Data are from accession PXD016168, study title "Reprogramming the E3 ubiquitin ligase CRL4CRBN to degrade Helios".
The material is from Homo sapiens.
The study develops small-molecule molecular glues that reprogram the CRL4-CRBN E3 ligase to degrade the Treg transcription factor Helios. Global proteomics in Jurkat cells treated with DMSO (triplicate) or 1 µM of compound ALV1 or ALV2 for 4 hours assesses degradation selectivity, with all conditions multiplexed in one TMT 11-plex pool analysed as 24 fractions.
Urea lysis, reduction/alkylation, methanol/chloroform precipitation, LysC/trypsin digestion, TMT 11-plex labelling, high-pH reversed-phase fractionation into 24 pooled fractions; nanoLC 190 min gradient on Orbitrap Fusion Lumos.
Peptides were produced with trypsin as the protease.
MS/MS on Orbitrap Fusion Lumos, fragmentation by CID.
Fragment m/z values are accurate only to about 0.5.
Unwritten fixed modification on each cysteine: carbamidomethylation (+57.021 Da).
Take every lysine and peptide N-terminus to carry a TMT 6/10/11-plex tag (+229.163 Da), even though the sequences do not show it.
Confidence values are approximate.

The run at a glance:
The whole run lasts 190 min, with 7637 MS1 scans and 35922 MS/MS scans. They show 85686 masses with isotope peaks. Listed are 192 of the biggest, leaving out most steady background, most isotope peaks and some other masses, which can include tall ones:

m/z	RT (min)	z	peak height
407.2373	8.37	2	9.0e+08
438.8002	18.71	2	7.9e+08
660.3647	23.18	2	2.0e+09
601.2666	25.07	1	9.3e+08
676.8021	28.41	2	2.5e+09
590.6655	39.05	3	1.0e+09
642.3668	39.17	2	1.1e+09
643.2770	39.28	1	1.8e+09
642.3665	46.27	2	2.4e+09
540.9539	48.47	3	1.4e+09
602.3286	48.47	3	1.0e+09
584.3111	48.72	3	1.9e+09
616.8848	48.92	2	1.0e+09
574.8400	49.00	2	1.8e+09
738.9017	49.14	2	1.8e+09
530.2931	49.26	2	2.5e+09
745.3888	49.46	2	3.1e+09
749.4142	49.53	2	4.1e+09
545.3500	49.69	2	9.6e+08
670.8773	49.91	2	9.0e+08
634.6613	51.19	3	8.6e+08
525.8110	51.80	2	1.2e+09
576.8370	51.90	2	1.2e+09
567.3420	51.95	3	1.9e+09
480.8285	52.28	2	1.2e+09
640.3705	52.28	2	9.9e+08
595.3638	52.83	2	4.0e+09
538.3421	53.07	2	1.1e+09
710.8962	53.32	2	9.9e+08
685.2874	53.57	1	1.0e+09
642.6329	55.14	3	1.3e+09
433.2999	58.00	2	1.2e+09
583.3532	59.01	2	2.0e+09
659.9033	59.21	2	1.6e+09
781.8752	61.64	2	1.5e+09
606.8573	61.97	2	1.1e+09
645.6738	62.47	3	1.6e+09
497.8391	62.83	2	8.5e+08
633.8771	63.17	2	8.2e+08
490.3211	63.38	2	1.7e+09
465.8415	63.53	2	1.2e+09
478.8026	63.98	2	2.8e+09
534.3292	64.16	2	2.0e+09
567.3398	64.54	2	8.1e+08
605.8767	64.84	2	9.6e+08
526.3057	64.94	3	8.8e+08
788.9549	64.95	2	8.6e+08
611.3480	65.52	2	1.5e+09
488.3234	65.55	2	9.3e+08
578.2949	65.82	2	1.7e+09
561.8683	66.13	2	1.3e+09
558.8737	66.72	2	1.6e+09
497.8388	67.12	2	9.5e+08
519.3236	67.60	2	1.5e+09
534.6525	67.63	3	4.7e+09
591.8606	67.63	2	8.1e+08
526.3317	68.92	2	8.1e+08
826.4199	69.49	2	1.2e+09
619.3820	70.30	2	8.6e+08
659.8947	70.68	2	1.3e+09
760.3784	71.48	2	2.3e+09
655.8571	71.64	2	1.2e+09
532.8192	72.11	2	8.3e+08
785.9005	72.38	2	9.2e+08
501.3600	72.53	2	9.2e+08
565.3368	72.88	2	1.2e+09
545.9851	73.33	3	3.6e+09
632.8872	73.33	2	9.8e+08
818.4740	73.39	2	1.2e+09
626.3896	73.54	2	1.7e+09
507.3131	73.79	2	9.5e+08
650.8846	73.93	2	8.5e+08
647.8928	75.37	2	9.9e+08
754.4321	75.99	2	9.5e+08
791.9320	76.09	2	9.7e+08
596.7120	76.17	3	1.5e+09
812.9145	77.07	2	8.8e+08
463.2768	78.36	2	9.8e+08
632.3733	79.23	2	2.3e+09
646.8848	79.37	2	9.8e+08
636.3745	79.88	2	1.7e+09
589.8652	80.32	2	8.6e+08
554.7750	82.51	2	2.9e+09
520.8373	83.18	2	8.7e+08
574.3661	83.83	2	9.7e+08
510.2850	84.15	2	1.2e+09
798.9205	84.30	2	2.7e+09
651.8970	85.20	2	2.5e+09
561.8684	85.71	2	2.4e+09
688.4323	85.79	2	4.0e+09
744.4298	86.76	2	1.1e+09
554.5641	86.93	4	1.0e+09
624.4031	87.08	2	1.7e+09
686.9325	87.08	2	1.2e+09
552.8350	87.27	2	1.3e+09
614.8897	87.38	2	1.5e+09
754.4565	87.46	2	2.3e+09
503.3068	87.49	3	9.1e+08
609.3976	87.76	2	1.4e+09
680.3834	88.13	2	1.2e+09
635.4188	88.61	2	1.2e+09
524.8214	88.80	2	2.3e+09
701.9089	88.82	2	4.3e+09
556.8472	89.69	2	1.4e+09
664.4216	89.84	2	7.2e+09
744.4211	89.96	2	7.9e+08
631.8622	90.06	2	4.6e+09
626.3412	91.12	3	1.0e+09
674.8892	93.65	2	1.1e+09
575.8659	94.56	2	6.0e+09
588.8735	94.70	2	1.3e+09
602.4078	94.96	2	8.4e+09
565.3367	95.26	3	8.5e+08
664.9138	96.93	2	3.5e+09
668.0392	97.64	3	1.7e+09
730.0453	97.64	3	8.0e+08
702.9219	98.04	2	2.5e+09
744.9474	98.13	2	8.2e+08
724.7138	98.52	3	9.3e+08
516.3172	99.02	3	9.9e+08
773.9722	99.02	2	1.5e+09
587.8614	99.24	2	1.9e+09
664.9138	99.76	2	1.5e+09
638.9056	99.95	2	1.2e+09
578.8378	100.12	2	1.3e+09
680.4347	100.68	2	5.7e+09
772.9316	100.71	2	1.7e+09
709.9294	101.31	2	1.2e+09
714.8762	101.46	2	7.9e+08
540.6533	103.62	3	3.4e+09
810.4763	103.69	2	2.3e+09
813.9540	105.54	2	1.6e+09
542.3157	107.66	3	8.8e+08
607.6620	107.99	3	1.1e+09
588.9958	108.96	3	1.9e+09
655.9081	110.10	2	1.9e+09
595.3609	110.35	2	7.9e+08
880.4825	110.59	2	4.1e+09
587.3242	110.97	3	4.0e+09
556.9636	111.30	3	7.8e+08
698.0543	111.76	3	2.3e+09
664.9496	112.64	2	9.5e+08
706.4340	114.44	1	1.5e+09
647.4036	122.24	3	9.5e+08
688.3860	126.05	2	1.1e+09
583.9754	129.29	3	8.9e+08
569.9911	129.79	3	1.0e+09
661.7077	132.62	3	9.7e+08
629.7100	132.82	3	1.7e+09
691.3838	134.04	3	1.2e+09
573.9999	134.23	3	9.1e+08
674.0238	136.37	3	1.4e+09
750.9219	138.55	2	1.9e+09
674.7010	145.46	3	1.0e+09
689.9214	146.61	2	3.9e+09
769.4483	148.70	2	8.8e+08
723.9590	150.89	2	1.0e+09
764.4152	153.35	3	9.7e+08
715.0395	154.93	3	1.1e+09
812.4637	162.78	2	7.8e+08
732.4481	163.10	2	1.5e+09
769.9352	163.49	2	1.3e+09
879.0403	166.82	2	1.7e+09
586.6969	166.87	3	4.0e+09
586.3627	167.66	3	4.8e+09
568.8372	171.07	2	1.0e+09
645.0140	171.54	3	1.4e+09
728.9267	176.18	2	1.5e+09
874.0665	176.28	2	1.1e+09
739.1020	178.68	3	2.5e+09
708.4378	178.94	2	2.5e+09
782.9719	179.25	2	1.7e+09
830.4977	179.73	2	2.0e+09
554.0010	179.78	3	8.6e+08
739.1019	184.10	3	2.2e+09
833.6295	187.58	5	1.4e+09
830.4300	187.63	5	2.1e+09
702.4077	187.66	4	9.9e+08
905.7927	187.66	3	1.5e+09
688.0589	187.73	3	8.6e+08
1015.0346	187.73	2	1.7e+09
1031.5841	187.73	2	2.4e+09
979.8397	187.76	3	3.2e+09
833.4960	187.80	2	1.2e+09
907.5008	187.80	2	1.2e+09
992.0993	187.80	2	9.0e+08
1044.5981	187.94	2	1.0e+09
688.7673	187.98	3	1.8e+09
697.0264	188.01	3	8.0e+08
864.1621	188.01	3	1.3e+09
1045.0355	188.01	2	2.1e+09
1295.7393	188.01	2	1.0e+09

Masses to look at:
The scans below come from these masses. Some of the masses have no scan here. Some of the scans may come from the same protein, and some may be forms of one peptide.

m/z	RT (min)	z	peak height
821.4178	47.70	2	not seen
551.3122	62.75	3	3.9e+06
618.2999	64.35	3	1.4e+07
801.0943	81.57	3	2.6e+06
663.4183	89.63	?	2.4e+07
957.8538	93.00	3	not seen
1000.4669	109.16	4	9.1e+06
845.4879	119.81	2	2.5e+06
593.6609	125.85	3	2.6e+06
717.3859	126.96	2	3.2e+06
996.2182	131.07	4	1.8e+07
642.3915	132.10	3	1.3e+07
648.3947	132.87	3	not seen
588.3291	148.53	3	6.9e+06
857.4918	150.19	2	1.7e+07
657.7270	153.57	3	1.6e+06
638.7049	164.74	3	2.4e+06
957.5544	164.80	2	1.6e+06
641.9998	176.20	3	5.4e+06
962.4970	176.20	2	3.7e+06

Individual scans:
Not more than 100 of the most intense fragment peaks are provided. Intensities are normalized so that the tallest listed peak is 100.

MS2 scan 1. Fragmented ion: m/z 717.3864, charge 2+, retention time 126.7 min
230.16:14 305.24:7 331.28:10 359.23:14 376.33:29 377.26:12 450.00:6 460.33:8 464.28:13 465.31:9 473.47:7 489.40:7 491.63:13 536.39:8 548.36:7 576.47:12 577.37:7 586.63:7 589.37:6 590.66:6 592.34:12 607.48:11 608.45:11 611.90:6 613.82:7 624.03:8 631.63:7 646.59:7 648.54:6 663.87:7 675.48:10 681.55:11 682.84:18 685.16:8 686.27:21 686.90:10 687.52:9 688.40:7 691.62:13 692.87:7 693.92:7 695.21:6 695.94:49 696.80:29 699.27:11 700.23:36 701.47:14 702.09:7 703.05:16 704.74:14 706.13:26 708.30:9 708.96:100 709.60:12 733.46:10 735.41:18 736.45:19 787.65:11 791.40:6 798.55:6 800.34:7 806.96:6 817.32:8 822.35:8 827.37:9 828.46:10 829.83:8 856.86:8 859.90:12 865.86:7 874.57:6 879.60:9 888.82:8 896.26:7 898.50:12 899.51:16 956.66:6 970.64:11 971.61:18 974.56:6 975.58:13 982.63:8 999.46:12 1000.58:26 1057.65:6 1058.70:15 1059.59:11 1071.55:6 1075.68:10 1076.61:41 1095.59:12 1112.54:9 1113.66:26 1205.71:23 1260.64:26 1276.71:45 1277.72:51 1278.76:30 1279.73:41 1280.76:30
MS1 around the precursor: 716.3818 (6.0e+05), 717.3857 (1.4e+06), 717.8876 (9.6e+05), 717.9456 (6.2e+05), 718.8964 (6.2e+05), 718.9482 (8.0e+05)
Fragment ions: 536.39 [y4+]; 699.27 [y5+ +Y]; 827.37 [y6+ +Q]; 974.56 [y7+ +F]; 1075.68 [y8+ +T]; 359.23 [b1+ +E]; 460.33 [b2+ +T]; 607.48 [b3+ +F]; 735.41 [b4+ +Q]; 898.50 [b5+ +Y]; 999.46 [b6+ +T]; 1112.54 [b7+ +L]; 305.24 [y2-NH3+]; 1057.65 [y8-H2O+]; 589.37 [b3-H2O+]; 1095.59 [b7-NH3+]; 331.28 [a1+]; 708.30 [precursor-H2O++]
Peptide call: ETFQYTLFR (confidence 0.99)

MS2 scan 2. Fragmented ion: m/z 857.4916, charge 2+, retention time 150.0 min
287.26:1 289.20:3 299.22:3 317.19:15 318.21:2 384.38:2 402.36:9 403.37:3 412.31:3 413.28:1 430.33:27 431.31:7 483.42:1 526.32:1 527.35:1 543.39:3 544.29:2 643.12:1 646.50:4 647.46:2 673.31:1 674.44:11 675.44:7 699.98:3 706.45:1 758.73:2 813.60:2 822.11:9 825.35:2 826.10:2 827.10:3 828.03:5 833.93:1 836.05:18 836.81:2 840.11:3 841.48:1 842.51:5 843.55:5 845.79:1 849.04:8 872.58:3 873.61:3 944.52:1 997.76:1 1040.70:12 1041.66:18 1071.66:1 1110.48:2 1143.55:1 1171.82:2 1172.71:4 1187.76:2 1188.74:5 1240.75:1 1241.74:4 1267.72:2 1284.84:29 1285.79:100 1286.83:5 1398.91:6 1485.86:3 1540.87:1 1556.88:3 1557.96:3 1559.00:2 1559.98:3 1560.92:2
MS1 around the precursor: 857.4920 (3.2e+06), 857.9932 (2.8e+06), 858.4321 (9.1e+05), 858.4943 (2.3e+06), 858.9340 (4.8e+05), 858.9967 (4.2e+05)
Fragment ions: 543.39 [y5+]; 842.51 [y8+ +PTT]; 1040.70 [y10+ +PT]; 1284.84 [y12+ +PF]; 317.19 [b1+ +S]; 430.33 [b2+ +I]; 527.35 [b3+ +P]; 674.44 [b4+ +F]; 872.58 [b6+ +PT]; 1171.82 [b9+ +PTT]; 412.31 [b2-H2O+]; 289.20 [a1+]; 402.36 [a2+]; 646.50 [a4+]; 413.28 [b2-H2O+ isotope]; 431.31 [b2+ isotope]
Peptide call: SIPFPTPTTPLTGR (confidence 0.80)

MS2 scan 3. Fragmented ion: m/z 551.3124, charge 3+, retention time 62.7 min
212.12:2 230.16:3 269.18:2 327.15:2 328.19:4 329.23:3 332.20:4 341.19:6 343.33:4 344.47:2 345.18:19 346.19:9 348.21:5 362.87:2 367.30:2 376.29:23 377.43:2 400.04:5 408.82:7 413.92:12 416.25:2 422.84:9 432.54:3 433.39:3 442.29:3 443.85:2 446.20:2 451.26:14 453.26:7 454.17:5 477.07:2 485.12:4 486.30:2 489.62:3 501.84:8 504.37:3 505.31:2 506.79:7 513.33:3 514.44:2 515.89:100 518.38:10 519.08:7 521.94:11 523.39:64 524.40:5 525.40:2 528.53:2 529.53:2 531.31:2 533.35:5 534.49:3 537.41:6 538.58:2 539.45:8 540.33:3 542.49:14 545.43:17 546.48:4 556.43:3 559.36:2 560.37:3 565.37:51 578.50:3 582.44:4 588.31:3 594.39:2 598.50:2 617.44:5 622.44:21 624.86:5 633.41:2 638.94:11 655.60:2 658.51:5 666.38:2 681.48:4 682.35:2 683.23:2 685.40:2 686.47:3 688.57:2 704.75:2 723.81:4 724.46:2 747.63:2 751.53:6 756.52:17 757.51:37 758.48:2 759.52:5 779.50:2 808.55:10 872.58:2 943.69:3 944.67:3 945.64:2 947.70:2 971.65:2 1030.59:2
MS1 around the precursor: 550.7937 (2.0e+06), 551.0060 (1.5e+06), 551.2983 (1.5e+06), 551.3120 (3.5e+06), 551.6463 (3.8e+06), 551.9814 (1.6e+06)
Fragment ions: 376.29 [y1+ +K]; 523.39 [y2+ +F]; 622.44 [y3+ +V]; 751.53 [y4+ +E]; 808.55 [y5+ +G]; 971.65 [y6+ +Y]; 343.33 [b1+ +L]; 537.41 [b3+ +GH]; 681.48 [b5+ +GS]; 341.19 [b5++]; 422.84 [b6++ +Y]; 451.26 [b7++ +G]; 1030.59 [b8+ +E]; 515.89 [b8++]; 565.37 [b9++ +V]; 638.94 [b10++ +F]; 413.92 [b6-H2O++]; 545.43 [precursor-H2O+++]; 377.43 [y1+ isotope]; 524.40 [y2+ isotope]; 538.58 [b3+ isotope]; 682.35 [b5+ isotope]
Peptide call: LGHGSYGEVFK (confidence 0.99)

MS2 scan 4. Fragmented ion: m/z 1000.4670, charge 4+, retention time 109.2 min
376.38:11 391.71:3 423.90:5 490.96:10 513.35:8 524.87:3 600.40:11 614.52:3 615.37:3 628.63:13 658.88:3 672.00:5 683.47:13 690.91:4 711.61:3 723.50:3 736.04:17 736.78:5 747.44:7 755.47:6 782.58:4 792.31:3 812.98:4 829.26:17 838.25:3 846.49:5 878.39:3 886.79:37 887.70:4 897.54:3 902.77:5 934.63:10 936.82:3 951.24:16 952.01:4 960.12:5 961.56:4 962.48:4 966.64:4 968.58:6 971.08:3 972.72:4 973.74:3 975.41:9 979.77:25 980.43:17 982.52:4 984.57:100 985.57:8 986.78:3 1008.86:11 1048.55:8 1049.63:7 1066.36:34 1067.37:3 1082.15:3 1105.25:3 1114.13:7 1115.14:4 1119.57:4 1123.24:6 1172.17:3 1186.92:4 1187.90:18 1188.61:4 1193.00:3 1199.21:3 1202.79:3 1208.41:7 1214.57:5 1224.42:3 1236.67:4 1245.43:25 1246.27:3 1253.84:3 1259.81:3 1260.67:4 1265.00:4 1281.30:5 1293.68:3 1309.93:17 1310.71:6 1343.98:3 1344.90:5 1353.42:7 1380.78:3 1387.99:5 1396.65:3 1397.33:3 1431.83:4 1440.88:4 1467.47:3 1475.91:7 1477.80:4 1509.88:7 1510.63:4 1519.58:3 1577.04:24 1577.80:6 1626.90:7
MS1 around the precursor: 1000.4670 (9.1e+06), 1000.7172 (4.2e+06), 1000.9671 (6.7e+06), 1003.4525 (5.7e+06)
Fragment ions: 376.38 [y1+ +K]; 513.35 [y2+ +H]; 600.40 [y3+ +S]; 747.44 [y4+ +M(ox)]; 846.49 [y5+ +V]; 961.56 [y6+ +D]; 1048.55 [y7+ +S]; 1119.57 [y8+ +A]; 1293.68 [y10+ +SS]; 1380.78 [y11+ +S]; 934.63 [y15++]; 711.61 [b4+]; 490.96 [b7++ +PGD]; 628.63 [b9++ +FQ]; 736.04 [b11++ +SQ]; 829.26 [b12++ +W]; 886.79 [b13++ +D]; 951.24 [b14++ +E]; 1008.86 [b15++ +D]; 1066.36 [b16++ +D]; 1187.90 [b18++ +NE]; 1245.43 [b19++ +D]; 1309.93 [b20++ +E]; 1396.65 [b22++ +SS]; 1577.04 [b26++]; 1188.61 [y9-H2O+]; 683.47 [a4+]
Peptide call: VLLRPGDFQSQWDEDDNEDESSSASDVM(ox)SHK isolated at M+1 (confidence 0.75); VLLRPGDFQSQWDEDDN(deam)EDESSSASDVM(ox)SHK (confidence 0.10); VLLRPGDFQSQ(deam)WDEDDNEDESSSASDVM(ox)SHK (confidence 0.05)
The extra dalton could be deamidation or an isotope peak.

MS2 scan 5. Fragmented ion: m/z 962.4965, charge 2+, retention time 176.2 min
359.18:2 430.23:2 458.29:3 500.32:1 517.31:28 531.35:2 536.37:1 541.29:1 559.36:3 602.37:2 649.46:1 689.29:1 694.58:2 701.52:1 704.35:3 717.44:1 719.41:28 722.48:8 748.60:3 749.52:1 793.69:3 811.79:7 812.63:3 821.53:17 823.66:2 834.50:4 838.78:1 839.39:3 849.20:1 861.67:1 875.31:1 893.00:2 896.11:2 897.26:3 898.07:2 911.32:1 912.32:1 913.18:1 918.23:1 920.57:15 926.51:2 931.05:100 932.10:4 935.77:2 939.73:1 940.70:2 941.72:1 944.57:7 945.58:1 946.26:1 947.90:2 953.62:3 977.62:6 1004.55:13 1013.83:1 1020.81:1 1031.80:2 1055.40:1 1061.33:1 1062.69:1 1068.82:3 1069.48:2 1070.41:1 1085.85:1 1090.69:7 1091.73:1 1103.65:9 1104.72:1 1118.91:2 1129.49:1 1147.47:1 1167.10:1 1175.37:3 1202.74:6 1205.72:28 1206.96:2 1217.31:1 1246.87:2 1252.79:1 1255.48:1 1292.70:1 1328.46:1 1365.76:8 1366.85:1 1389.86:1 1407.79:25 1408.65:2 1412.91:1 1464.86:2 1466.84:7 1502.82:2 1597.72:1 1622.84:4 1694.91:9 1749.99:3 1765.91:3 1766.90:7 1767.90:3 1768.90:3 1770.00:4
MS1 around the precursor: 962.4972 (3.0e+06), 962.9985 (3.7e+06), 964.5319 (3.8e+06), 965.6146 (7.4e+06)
Fragment ions: 517.31 [y4+]; 719.41 [y6+ +SD]; 834.50 [y7+ +D]; 1004.55 [y9+ +GI]; 1103.65 [y10+ +V]; 1202.74 [y11+ +V]; 1365.76 [y12+ +Y]; 1466.84 [y13+ +T]; 458.29 [b2+ +PM]; 559.36 [b3+ +T]; 722.48 [b4+ +Y]; 821.53 [b5+ +V]; 920.57 [b6+ +V]; 977.62 [b7+ +G]; 1090.69 [b8+ +I]; 1205.72 [b9+ +D]; 1407.79 [b11+ +SD]; 1749.99 [b14+ +GWV]; 704.35 [b4-H2O+]; 1622.84 [a13+]; 953.62 [precursor-H2O++]; 1091.73 [b8+ isotope]; 1104.72 [y10+ isotope]; 1366.85 [y12+ isotope]; 1408.65 [b11+ isotope]
Peptide call: PMTYVVGIDSDGWVR (confidence 0.99)

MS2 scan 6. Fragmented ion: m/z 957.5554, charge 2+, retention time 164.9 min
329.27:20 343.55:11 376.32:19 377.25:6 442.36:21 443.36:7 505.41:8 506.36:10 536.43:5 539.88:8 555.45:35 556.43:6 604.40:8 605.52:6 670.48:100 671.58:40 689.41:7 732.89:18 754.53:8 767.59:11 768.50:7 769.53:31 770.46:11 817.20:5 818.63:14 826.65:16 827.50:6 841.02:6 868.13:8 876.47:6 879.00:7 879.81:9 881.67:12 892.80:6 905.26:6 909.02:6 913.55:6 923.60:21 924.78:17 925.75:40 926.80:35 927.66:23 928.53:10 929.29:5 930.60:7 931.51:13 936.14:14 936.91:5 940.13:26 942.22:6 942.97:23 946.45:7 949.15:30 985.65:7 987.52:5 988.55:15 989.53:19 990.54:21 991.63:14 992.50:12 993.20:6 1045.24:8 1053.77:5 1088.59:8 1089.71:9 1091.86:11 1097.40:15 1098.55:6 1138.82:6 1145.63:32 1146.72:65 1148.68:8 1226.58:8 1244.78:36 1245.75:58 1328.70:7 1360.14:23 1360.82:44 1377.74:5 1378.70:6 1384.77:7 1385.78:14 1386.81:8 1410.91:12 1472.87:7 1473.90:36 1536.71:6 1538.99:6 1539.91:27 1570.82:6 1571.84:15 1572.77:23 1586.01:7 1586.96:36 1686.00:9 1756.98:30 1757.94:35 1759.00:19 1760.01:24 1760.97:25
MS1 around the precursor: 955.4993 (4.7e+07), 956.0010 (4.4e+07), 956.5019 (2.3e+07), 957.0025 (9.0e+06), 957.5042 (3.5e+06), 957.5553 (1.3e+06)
Fragment ions: 376.32 [y1+ +K]; 505.41 [y2+ +E]; 604.40 [y3+ +V]; 767.59 [y4+ +Y]; 930.60 [y5+ +Y]; 987.52 [y6+ +G]; 1088.59 [y7+ +T]; 1145.63 [y8+ +G]; 1244.78 [y9+ +V]; 1472.87 [y11+ +ID]; 1586.01 [y12+ +L]; 329.27 [b1+ +V]; 442.36 [b2+ +L]; 555.45 [b3+ +I]; 670.48 [b4+ +D]; 769.53 [b5+ +V]; 826.65 [b6+ +G]; 927.66 [b7+ +T]; 1538.99 [b12+]; 913.55 [y5-NH3+]; 377.25 [y1+ isotope]; 443.36 [b2+ isotope]; 556.43 [b3+ isotope]; 671.58 [b4+ isotope]; 768.50 [y4+ isotope]; 770.46 [b5+ isotope]; 827.50 [b6+ isotope]; 928.53 [b7+ isotope]
Peptide call: VLIDVGTGYYVEK (confidence 0.99)

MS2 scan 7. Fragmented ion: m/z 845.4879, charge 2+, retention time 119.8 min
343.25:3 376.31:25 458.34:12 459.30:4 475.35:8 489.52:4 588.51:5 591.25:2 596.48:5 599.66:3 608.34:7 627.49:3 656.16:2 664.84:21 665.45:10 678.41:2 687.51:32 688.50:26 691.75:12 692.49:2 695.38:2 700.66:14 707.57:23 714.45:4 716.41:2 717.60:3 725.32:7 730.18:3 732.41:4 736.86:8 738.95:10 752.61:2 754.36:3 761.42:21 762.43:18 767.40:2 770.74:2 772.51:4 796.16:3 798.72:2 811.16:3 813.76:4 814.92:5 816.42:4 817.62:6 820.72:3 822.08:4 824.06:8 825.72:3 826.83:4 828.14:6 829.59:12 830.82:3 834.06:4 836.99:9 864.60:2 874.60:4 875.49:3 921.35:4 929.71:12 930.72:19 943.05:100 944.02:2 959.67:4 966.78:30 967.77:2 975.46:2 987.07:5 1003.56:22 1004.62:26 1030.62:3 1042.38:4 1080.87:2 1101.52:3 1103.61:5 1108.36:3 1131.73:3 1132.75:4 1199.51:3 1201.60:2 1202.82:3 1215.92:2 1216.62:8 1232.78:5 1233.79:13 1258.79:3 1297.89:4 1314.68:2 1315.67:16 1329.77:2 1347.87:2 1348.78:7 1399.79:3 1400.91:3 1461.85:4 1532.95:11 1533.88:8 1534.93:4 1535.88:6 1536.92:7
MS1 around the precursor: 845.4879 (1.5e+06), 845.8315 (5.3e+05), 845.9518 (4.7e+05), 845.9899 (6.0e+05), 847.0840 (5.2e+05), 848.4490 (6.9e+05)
Fragment ions: 376.31 [y1+ +K]; 489.52 [y2+ +L]; 687.51 [y4+ +PT]; 929.71 [y6+ +LE]; 1131.73 [y8+ +SD]; 1232.78 [y9+ +T]; 343.25 [b1+ +L]; 458.34 [b2+ +D]; 761.42 [b5+ +TSD]; 874.60 [b6+ +L]; 1003.56 [b7+ +E]; 1201.60 [b9+ +PT]; 1314.68 [b10+ +L]; 1329.77 [y10-H2O+]; 665.45 [y10-H2O++]; 459.30 [b2+ isotope]
Peptide call: LDTSDLEPTLK (confidence 0.99)

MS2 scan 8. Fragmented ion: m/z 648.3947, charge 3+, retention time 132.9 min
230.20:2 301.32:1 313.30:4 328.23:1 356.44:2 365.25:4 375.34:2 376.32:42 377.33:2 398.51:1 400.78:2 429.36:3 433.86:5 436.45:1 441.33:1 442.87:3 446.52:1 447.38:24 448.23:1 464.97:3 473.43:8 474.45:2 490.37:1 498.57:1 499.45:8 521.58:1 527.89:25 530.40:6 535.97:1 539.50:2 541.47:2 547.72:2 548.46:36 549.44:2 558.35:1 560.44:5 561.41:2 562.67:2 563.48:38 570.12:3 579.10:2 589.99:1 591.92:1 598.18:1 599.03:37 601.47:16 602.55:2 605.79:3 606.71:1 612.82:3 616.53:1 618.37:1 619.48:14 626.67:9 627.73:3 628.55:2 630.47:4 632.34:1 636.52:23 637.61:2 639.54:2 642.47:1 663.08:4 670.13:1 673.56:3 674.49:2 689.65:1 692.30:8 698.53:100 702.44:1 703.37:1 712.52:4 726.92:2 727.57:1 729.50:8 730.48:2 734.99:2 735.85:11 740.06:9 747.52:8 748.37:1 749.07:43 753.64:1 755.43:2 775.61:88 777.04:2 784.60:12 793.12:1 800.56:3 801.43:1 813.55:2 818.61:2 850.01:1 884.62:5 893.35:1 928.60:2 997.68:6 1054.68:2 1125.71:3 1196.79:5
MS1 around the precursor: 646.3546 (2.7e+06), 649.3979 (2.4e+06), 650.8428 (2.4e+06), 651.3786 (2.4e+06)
Fragment ions: 376.32 [y1+ +K]; 447.38 [y2+ +A]; 548.46 [y3+ +T]; 619.48 [y4+ +A]; 747.52 [y5+ +Q]; 818.61 [y6+ +A]; 712.52 [b4+]; 884.62 [b6+ +TA]; 997.68 [b7+ +L]; 499.45 [b7++]; 527.89 [b8++ +G]; 1125.71 [b9+ +A]; 563.48 [b9++]; 1196.79 [b10+ +A]; 599.03 [b10++]; 663.08 [b11++ +Q]; 698.53 [b12++ +A]; 749.07 [b13++ +T]; 784.60 [b14++ +A]; 429.36 [y2-H2O+]; 601.47 [y4-H2O+]; 729.50 [y5-H2O+]; 800.56 [y6-H2O+]; 740.06 [b13-H2O++]; 775.61 [b14-H2O++]; 377.33 [y1+ isotope]; 448.23 [y2+ isotope]; 549.44 [y3+ isotope]; 602.55 [y4-H2O+ isotope]; 748.37 [y5+ isotope]; 801.43 [y6-H2O+ isotope]
Peptide call: IQQLTALGAAQATAK (confidence 0.99)

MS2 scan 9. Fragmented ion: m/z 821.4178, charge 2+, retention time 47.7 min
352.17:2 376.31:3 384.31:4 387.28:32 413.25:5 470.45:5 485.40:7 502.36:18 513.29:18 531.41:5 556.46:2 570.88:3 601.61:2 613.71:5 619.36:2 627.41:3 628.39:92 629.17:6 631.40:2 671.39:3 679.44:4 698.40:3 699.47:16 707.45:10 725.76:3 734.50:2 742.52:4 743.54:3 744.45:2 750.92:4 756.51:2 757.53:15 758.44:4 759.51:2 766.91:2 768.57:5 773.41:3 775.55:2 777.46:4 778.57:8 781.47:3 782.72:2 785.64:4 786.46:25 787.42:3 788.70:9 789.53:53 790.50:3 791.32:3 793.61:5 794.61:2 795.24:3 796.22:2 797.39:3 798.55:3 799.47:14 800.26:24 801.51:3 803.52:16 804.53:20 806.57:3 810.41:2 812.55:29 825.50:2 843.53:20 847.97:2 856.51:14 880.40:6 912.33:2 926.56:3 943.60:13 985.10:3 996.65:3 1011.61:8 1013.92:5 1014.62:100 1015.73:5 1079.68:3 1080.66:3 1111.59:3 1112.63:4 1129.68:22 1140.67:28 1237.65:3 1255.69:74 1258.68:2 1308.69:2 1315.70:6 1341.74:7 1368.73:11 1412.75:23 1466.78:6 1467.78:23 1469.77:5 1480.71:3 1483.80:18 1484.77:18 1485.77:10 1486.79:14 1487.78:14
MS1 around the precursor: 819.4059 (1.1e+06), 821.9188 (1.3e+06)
Fragment ions: 387.28 [y3+ +LVR]; 502.36 [y4+ +D]; 631.40 [y5+ +E]; 799.47 [y7+ +PA]; 856.51 [y8+ +G]; 943.60 [y9+ +S]; 1014.62 [y10+ +A]; 1129.68 [y11+ +D]; 1258.68 [y12+ +E]; 1315.70 [y13+ +G]; 384.31 [b2+ +PG]; 513.29 [b3+ +E]; 628.39 [b4+ +D]; 699.47 [b5+ +A]; 786.46 [b6+ +S]; 843.53 [b7+ +G]; 1011.61 [b9+ +PA]; 1140.67 [b10+ +E]; 1255.69 [b11+ +D]; 1368.73 [b12+ +L]; 1467.78 [b13+ +V]; 781.47 [y7-H2O+]; 926.56 [y9-NH3+]; 996.65 [y10-H2O+]; 1111.59 [y11-H2O+]; 825.50 [b7-H2O+]; 1237.65 [b11-H2O+]; 671.39 [a5+]; 812.55 [precursor-H2O++]; 787.42 [b6+ isotope]; 1015.73 [y10+ isotope]
Peptide call: PGEDASGPAEDLVR (confidence 0.99)

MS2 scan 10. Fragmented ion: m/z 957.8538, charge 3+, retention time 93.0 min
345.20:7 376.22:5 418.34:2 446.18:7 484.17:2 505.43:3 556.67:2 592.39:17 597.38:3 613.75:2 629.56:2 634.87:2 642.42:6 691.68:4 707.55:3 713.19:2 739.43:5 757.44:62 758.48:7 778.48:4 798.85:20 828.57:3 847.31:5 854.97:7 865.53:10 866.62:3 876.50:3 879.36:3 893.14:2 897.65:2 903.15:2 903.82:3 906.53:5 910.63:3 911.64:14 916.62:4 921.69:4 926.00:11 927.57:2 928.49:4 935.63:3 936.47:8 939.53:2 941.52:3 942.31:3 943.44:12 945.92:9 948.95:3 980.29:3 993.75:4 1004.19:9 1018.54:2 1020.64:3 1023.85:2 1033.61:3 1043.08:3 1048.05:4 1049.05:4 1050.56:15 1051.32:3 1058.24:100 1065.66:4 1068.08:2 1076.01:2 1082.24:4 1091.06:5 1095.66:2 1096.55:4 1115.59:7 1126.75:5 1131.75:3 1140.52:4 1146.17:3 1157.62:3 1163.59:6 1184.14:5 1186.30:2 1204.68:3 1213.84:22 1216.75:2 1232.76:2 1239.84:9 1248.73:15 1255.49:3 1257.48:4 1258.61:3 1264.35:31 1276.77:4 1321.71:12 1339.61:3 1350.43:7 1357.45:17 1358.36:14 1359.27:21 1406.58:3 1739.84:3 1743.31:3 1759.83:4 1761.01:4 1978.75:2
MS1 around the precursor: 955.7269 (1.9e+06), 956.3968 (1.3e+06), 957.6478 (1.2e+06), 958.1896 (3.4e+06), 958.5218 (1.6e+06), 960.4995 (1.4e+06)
Fragment ions: 376.22 [y1+ +K]; 505.43 [y2+ +E]; 592.39 [y3+ +S]; 778.48 [y5+ +SV]; 865.53 [y6+ +S]; 1050.56 [y8+ +GQ]; 1163.59 [y9+ +L]; 1276.77 [y10+ +I]; 1058.24 [y18++]; 1115.59 [y19++ +D]; 1213.84 [y21++ +PV]; 1264.35 [y22++ +T]; 345.20 [b1+ +D]; 446.18 [b2+ +T]; 642.42 [b4+ +PV]; 757.44 [b5+ +D]; 828.57 [b6+ +A]; 798.85 [b13++]; 854.97 [b14++ +I]; 911.64 [b15++ +L]; 1004.19 [b17++ +GQ]; 1091.06 [b19++ +SS]; 1184.14 [b21++ +VS]; 1248.73 [b22++ +E]; 739.43 [b5-H2O+]; 939.53 [b7-NH3+]; 1095.66 [b8-NH3+]; 1239.84 [b22-H2O++]; 418.34 [a2+]; 928.49 [a7+]; 758.48 [b5+ isotope]; 866.62 [y6+ isotope]
Peptide call: DTPVDAQRPIGSEILGQSSVSEK (confidence 0.99)

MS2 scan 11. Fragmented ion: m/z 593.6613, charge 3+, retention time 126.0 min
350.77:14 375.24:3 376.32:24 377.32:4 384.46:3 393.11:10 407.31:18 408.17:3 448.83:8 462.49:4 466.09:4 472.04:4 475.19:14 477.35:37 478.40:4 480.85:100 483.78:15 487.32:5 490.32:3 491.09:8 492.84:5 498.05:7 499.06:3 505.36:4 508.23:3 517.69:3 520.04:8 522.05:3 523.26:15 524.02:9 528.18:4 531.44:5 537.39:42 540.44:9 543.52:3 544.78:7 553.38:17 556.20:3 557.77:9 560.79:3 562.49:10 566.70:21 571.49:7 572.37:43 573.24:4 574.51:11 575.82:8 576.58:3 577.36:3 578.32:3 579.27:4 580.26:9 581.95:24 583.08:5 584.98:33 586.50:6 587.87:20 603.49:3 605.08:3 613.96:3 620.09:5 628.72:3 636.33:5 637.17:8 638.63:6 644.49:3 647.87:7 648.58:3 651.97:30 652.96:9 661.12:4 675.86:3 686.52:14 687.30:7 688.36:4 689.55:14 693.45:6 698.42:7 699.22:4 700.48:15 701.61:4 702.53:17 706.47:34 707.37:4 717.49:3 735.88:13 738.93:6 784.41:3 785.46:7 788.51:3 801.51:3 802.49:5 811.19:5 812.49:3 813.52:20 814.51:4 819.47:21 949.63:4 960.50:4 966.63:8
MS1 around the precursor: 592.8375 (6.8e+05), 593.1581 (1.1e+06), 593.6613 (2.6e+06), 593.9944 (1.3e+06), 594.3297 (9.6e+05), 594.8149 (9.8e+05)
Fragment ions: 376.32 [y1+ +K]; 477.35 [y2+ +T]; 706.47 [y4+ +ND]; 819.47 [y5+ +L]; 966.63 [y6+ +M(ox)]; 483.78 [y6++]; 540.44 [y7++ +I]; 553.38 [b2+ +WH]; 700.48 [b3+ +F]; 350.77 [b3++]; 813.52 [b4+ +I]; 407.31 [b4++]; 960.50 [b5+ +M(ox)]; 480.85 [b5++]; 537.39 [b6++ +L]; 651.97 [b8++ +ND]; 702.53 [b9++ +T]; 587.87 [precursor-H2O+++]; 377.32 [y1+ isotope]; 478.40 [y2+ isotope]; 701.61 [b3+ isotope]; 707.37 [y4+ isotope]; 814.51 [b4+ isotope]
Peptide call: WHFIM(ox)LNDTK (confidence 0.99)

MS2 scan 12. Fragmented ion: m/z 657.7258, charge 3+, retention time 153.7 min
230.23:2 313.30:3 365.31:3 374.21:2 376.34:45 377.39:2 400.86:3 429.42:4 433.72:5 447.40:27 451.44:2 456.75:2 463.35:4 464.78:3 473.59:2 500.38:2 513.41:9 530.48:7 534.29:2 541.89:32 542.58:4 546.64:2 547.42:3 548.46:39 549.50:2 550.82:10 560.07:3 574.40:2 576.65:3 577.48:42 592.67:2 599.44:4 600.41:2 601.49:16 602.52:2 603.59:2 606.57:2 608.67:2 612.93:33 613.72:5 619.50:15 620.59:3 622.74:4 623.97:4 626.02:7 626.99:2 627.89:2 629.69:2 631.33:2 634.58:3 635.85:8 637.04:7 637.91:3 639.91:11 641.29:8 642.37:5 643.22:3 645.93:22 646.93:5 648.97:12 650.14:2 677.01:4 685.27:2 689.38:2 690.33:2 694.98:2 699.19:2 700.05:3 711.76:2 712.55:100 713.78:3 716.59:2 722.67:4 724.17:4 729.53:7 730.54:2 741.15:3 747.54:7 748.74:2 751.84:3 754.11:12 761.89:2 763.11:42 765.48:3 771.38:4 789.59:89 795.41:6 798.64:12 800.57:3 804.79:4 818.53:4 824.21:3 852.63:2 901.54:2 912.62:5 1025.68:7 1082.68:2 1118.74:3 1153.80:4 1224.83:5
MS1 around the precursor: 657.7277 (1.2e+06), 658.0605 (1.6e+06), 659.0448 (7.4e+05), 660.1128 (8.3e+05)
Against scan 8, the neutral mass is about 27.99 Da heavier. The peaks in common include that scan's y1+, y2+, y3+, y4+, y5+ and y6+. Shifted by that mass, divided by the ion's charge: that scan's b6+ to 912.62, b7+ to 1025.68, b7++ to 513.41, b8++ to 541.89, b9+ to 1153.80.
Fragment ions: 376.34 [y1+ +K]; 447.40 [y2+ +A]; 548.46 [y3+ +T]; 619.50 [y4+ +A]; 747.54 [y5+ +Q]; 818.53 [y6+ +A]; 599.44 [b3+ +IQQ]; 912.62 [b6+ +LT(fo)A]; 1025.68 [b7+ +L]; 513.41 [b7++]; 1082.68 [b8+ +G]; 541.89 [b8++]; 1153.80 [b9+ +A]; 577.48 [b9++]; 1224.83 [b10+ +A]; 612.93 [b10++]; 677.01 [b11++ +Q]; 763.11 [b13++ +AT]; 798.64 [b14++ +A]; 429.42 [y2-H2O+]; 601.49 [y4-H2O+]; 729.53 [y5-H2O+]; 800.57 [y6-H2O+]; 754.11 [b13-H2O++]; 789.59 [b14-H2O++]; 712.55 [b4+ or b12++]; 377.39 [y1+ isotope]; 549.50 [y3+ isotope]; 600.41 [b3+ isotope]; 620.59 [y4+ isotope]
Peptide call: IQQLT(fo)ALGAAQATAK (confidence 0.80)

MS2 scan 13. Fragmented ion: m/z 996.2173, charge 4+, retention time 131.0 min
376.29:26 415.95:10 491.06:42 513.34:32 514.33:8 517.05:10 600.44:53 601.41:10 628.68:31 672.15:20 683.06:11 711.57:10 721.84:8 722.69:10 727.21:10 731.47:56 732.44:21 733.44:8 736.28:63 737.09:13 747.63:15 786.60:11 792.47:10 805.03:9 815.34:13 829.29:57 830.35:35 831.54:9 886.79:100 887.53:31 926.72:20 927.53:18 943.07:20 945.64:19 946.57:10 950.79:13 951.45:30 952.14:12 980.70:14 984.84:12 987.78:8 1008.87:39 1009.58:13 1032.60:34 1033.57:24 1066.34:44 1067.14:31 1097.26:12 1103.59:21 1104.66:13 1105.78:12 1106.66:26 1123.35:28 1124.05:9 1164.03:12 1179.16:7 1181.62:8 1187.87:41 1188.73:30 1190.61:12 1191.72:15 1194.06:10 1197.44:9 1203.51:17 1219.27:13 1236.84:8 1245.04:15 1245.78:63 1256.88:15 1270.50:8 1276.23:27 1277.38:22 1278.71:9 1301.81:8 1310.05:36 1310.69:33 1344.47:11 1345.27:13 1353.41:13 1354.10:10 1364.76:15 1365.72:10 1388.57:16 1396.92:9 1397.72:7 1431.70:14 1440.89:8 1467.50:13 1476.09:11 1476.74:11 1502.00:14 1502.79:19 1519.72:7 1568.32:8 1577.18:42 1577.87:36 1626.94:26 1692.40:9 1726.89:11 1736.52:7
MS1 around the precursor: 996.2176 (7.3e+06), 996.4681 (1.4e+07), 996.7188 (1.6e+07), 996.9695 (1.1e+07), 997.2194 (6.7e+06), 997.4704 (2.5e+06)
Fragment ions: 376.29 [y1+ +K]; 513.34 [y2+ +H]; 600.44 [y3+ +S]; 731.47 [y4+ +M]; 415.95 [y5++ +V]; 945.64 [y6+ +D]; 1032.60 [y7+ +S]; 517.05 [y7++]; 1103.59 [y8+ +A]; 1190.61 [y9+ +S]; 1364.76 [y11+ +SS]; 683.06 [y11++]; 747.63 [y12++ +E]; 805.03 [y13++ +D]; 926.72 [y15++ +NE]; 1256.88 [y20++]; 1502.00 [y24++]; 711.57 [b4+]; 980.70 [b7+ +PGD]; 491.06 [b7++]; 628.68 [b9++ +FQ]; 672.15 [b10++ +S]; 736.28 [b11++ +Q]; 829.29 [b12++ +W]; 886.79 [b13++ +D]; 1008.87 [b15++ +ED]; 1066.34 [b16++ +D]; 1123.35 [b17++ +N]; 1187.87 [b18++ +E]; 1245.04 [b19++ +D]; 1310.05 [b20++ +E]; 1353.41 [b21++ +S]; 1396.92 [b22++ +S]; 1577.18 [b26++]; 1476.74 [y12-NH3+]; 514.33 [y2+ isotope]; 601.41 [y3+ isotope]; 732.44 [y4+ isotope]; 946.57 [y6+ isotope]; 1033.57 [y7+ isotope]; 1104.66 [y8+ isotope]; 1365.72 [y11+ isotope]
Peptide call: VLLRPGDFQSQWDEDDNEDESSSASDVMSHK (confidence 0.99)

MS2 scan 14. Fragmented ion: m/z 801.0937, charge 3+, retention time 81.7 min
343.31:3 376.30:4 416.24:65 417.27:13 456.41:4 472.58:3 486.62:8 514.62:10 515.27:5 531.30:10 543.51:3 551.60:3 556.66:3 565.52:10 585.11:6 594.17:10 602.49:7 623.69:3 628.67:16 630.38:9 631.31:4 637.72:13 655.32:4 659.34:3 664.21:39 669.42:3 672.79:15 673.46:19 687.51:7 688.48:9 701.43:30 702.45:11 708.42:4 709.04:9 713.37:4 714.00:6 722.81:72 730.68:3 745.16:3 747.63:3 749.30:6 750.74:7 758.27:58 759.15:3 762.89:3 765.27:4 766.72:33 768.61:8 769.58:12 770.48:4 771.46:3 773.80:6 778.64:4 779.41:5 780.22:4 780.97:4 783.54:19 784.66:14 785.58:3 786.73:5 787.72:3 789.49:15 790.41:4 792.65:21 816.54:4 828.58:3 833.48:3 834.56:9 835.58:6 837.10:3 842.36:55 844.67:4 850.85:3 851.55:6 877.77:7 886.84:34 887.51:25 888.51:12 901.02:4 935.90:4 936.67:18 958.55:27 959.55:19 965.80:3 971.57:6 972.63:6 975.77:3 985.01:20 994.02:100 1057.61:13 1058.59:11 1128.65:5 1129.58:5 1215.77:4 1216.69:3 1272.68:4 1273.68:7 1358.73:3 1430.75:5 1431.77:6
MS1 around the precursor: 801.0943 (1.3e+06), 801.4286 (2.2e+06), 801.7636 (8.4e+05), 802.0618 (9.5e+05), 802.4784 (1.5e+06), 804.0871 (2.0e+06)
Fragment ions: 416.24 [y4+]; 531.30 [y5+ +D]; 630.38 [y6+ +V]; 701.43 [y7+ +A]; 887.51 [y9+ +SV]; 958.55 [y10+ +A]; 1057.61 [y11+ +V]; 1128.65 [y12+ +A]; 1215.77 [y13+ +S]; 1272.68 [y14+ +G]; 1430.75 [y16+ +GT]; 834.56 [b6+]; 971.57 [b7+ +H]; 486.62 [b7++]; 565.52 [b9++ +GT]; 594.17 [b10++ +G]; 1273.68 [b11+ +S]; 637.72 [b11++]; 672.79 [b12++ +A]; 722.81 [b13++ +V]; 758.27 [b14++ +A]; 886.84 [b17++ +SVA]; 994.02 [b19++ +VD]; 669.42 [b5-H2O+]; 816.54 [b6-H2O+]; 792.65 [b15-H2O++]; 417.27 [y4+ isotope]; 631.31 [y6+ isotope]; 702.45 [y7+ isotope]; 835.58 [b6+ isotope]; 888.51 [y9+ isotope]; 959.55 [y10+ isotope]; 1058.59 [y11+ isotope]; 1216.69 [y13+ isotope]
Peptide call: VVGTTFHGTGSAVASVAVDPSGR (confidence 0.99)

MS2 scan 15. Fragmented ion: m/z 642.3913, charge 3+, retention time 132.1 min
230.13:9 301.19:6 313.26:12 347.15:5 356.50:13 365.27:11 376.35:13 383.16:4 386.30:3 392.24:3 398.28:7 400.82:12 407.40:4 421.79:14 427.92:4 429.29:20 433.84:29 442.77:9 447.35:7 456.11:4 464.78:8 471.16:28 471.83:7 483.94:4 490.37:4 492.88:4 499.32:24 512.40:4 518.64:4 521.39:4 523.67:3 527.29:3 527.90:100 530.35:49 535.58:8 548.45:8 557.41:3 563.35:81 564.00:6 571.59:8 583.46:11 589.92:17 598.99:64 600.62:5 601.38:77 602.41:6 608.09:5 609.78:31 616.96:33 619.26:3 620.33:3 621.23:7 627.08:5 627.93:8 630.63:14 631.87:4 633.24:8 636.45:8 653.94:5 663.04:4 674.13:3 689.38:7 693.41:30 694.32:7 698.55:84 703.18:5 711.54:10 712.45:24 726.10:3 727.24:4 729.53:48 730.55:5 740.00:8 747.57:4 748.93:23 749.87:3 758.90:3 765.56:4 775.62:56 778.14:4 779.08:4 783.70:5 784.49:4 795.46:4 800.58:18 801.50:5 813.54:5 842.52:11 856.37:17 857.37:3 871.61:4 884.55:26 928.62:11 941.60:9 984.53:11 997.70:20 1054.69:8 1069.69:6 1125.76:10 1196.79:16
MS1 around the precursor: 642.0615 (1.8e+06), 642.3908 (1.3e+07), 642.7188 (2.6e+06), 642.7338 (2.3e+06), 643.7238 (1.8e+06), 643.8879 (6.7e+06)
Fragment ions: nothing assigned
Peptide call: unidentified

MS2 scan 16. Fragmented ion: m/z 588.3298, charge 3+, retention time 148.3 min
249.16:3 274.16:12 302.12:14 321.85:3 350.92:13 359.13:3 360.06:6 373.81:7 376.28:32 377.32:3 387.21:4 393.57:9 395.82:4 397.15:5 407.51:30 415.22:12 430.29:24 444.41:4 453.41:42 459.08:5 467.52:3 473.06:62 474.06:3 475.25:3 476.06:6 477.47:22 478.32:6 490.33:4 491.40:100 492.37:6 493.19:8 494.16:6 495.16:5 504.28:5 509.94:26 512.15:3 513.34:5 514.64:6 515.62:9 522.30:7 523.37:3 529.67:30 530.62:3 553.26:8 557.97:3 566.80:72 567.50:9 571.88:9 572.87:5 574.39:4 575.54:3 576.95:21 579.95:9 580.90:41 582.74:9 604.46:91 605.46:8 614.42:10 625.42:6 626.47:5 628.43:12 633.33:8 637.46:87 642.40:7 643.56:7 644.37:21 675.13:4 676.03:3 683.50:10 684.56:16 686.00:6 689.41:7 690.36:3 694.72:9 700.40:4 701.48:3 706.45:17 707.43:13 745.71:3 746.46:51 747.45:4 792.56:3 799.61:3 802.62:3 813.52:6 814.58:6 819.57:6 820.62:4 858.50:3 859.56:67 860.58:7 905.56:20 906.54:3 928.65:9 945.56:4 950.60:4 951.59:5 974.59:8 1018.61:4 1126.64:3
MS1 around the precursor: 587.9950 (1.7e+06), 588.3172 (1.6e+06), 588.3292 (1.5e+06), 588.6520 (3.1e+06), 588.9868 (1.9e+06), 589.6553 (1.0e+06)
Against scan 11, this peptide measures about 15.99 Da lighter. The peaks in common include scan 11's b3+, b3++, b4+, b4++, y1+, y2+, y4+ and y5+. Shifted by that mass, divided by the ion's charge: scan 11's b5++ to 473.06, b6++ to 529.67, b9++ to 694.72, y6+ to 950.60.
Fragment ions: 376.28 [y1+ +K]; 477.47 [y2+ +T]; 706.45 [y4+ +ND]; 819.57 [y5+ +L]; 950.60 [y6+ +M]; 553.26 [b2+ +WH]; 700.40 [b3+ +F]; 350.92 [b3++]; 813.52 [b4+ +I]; 407.51 [b4++]; 473.06 [b5++ +M]; 529.67 [b6++ +L]; 694.72 [b9++ +NDT]; 574.39 [y3-H2O+]; 582.74 [precursor-H2O+++]; 377.32 [y1+ isotope]; 478.32 [y2+ isotope]; 820.62 [y5+ isotope]
Peptide call: WHFIMLNDTK (confidence 0.98)

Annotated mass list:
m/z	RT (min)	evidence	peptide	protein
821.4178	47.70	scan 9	PGEDASGPAEDLVR	RAB11FIP1
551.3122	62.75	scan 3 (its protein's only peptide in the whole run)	LGHGSYGEVFK	PKMYT1 (rests on one peptide)
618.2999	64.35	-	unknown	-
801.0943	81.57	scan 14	VVGTTFHGTGSAVASVAVDPSGR	WDR47
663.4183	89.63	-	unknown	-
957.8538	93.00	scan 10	DTPVDAQRPIGSEILGQSSVSEK	WDR47
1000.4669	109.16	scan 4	VLLRPGDFQSQWDEDDNEDESSSASDVM(ox)SHK isolated at M+1 (uncertain)	RAB11FIP1
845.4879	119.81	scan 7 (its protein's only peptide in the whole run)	LDTSDLEPTLK	PDIK1L (rests on one peptide)
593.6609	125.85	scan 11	WHFIM(ox)LNDTK	PRMT9
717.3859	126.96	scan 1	ETFQYTLFR	PRMT9
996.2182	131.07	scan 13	VLLRPGDFQSQWDEDDNEDESSSASDVMSHK	RAB11FIP1
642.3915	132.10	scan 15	unknown	-
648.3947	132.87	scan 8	IQQLTALGAAQATAK	PFDN5
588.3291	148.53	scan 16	WHFIMLNDTK	PRMT9
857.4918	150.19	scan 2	SIPFPTPTTPLTGR (uncertain)	UBAP2L, if the peptide is right
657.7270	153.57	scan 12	IQQLT(fo)ALGAAQATAK (uncertain)	PFDN5, if the peptide is right
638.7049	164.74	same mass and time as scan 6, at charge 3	VLIDVGTGYYVEK	PFDN5
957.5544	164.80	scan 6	VLIDVGTGYYVEK	PFDN5
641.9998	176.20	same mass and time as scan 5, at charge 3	PMTYVVGIDSDGWVR	XPC
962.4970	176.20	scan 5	PMTYVVGIDSDGWVR	XPC

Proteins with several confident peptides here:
- Scans 1, 11 and 16: 2 peptides of Protein arginine N-methyltransferase 9 (PRMT9, Q6P2P2). These scans cover residues 64-72 and 152-161 of its 845 residues.
- Scans 4, 9 and 13: 2 peptides of Rab11 family-interacting protein 1 (RAB11FIP1, Q6WKZ4). These scans cover residues 246-276 and 472-485 of its 1283 residues.
- Scans 6 and 8: 2 peptides of Prefoldin subunit 5 (PFDN5, Q99471). These scans cover residues 82-94 and 139-153 of its 154 residues. Scan 12 may belong here too.
- Scans 10 and 14: 2 peptides of WD repeat-containing protein 47 (WDR47, O94967). These scans cover residues 378-400 and 791-813 of its 919 residues.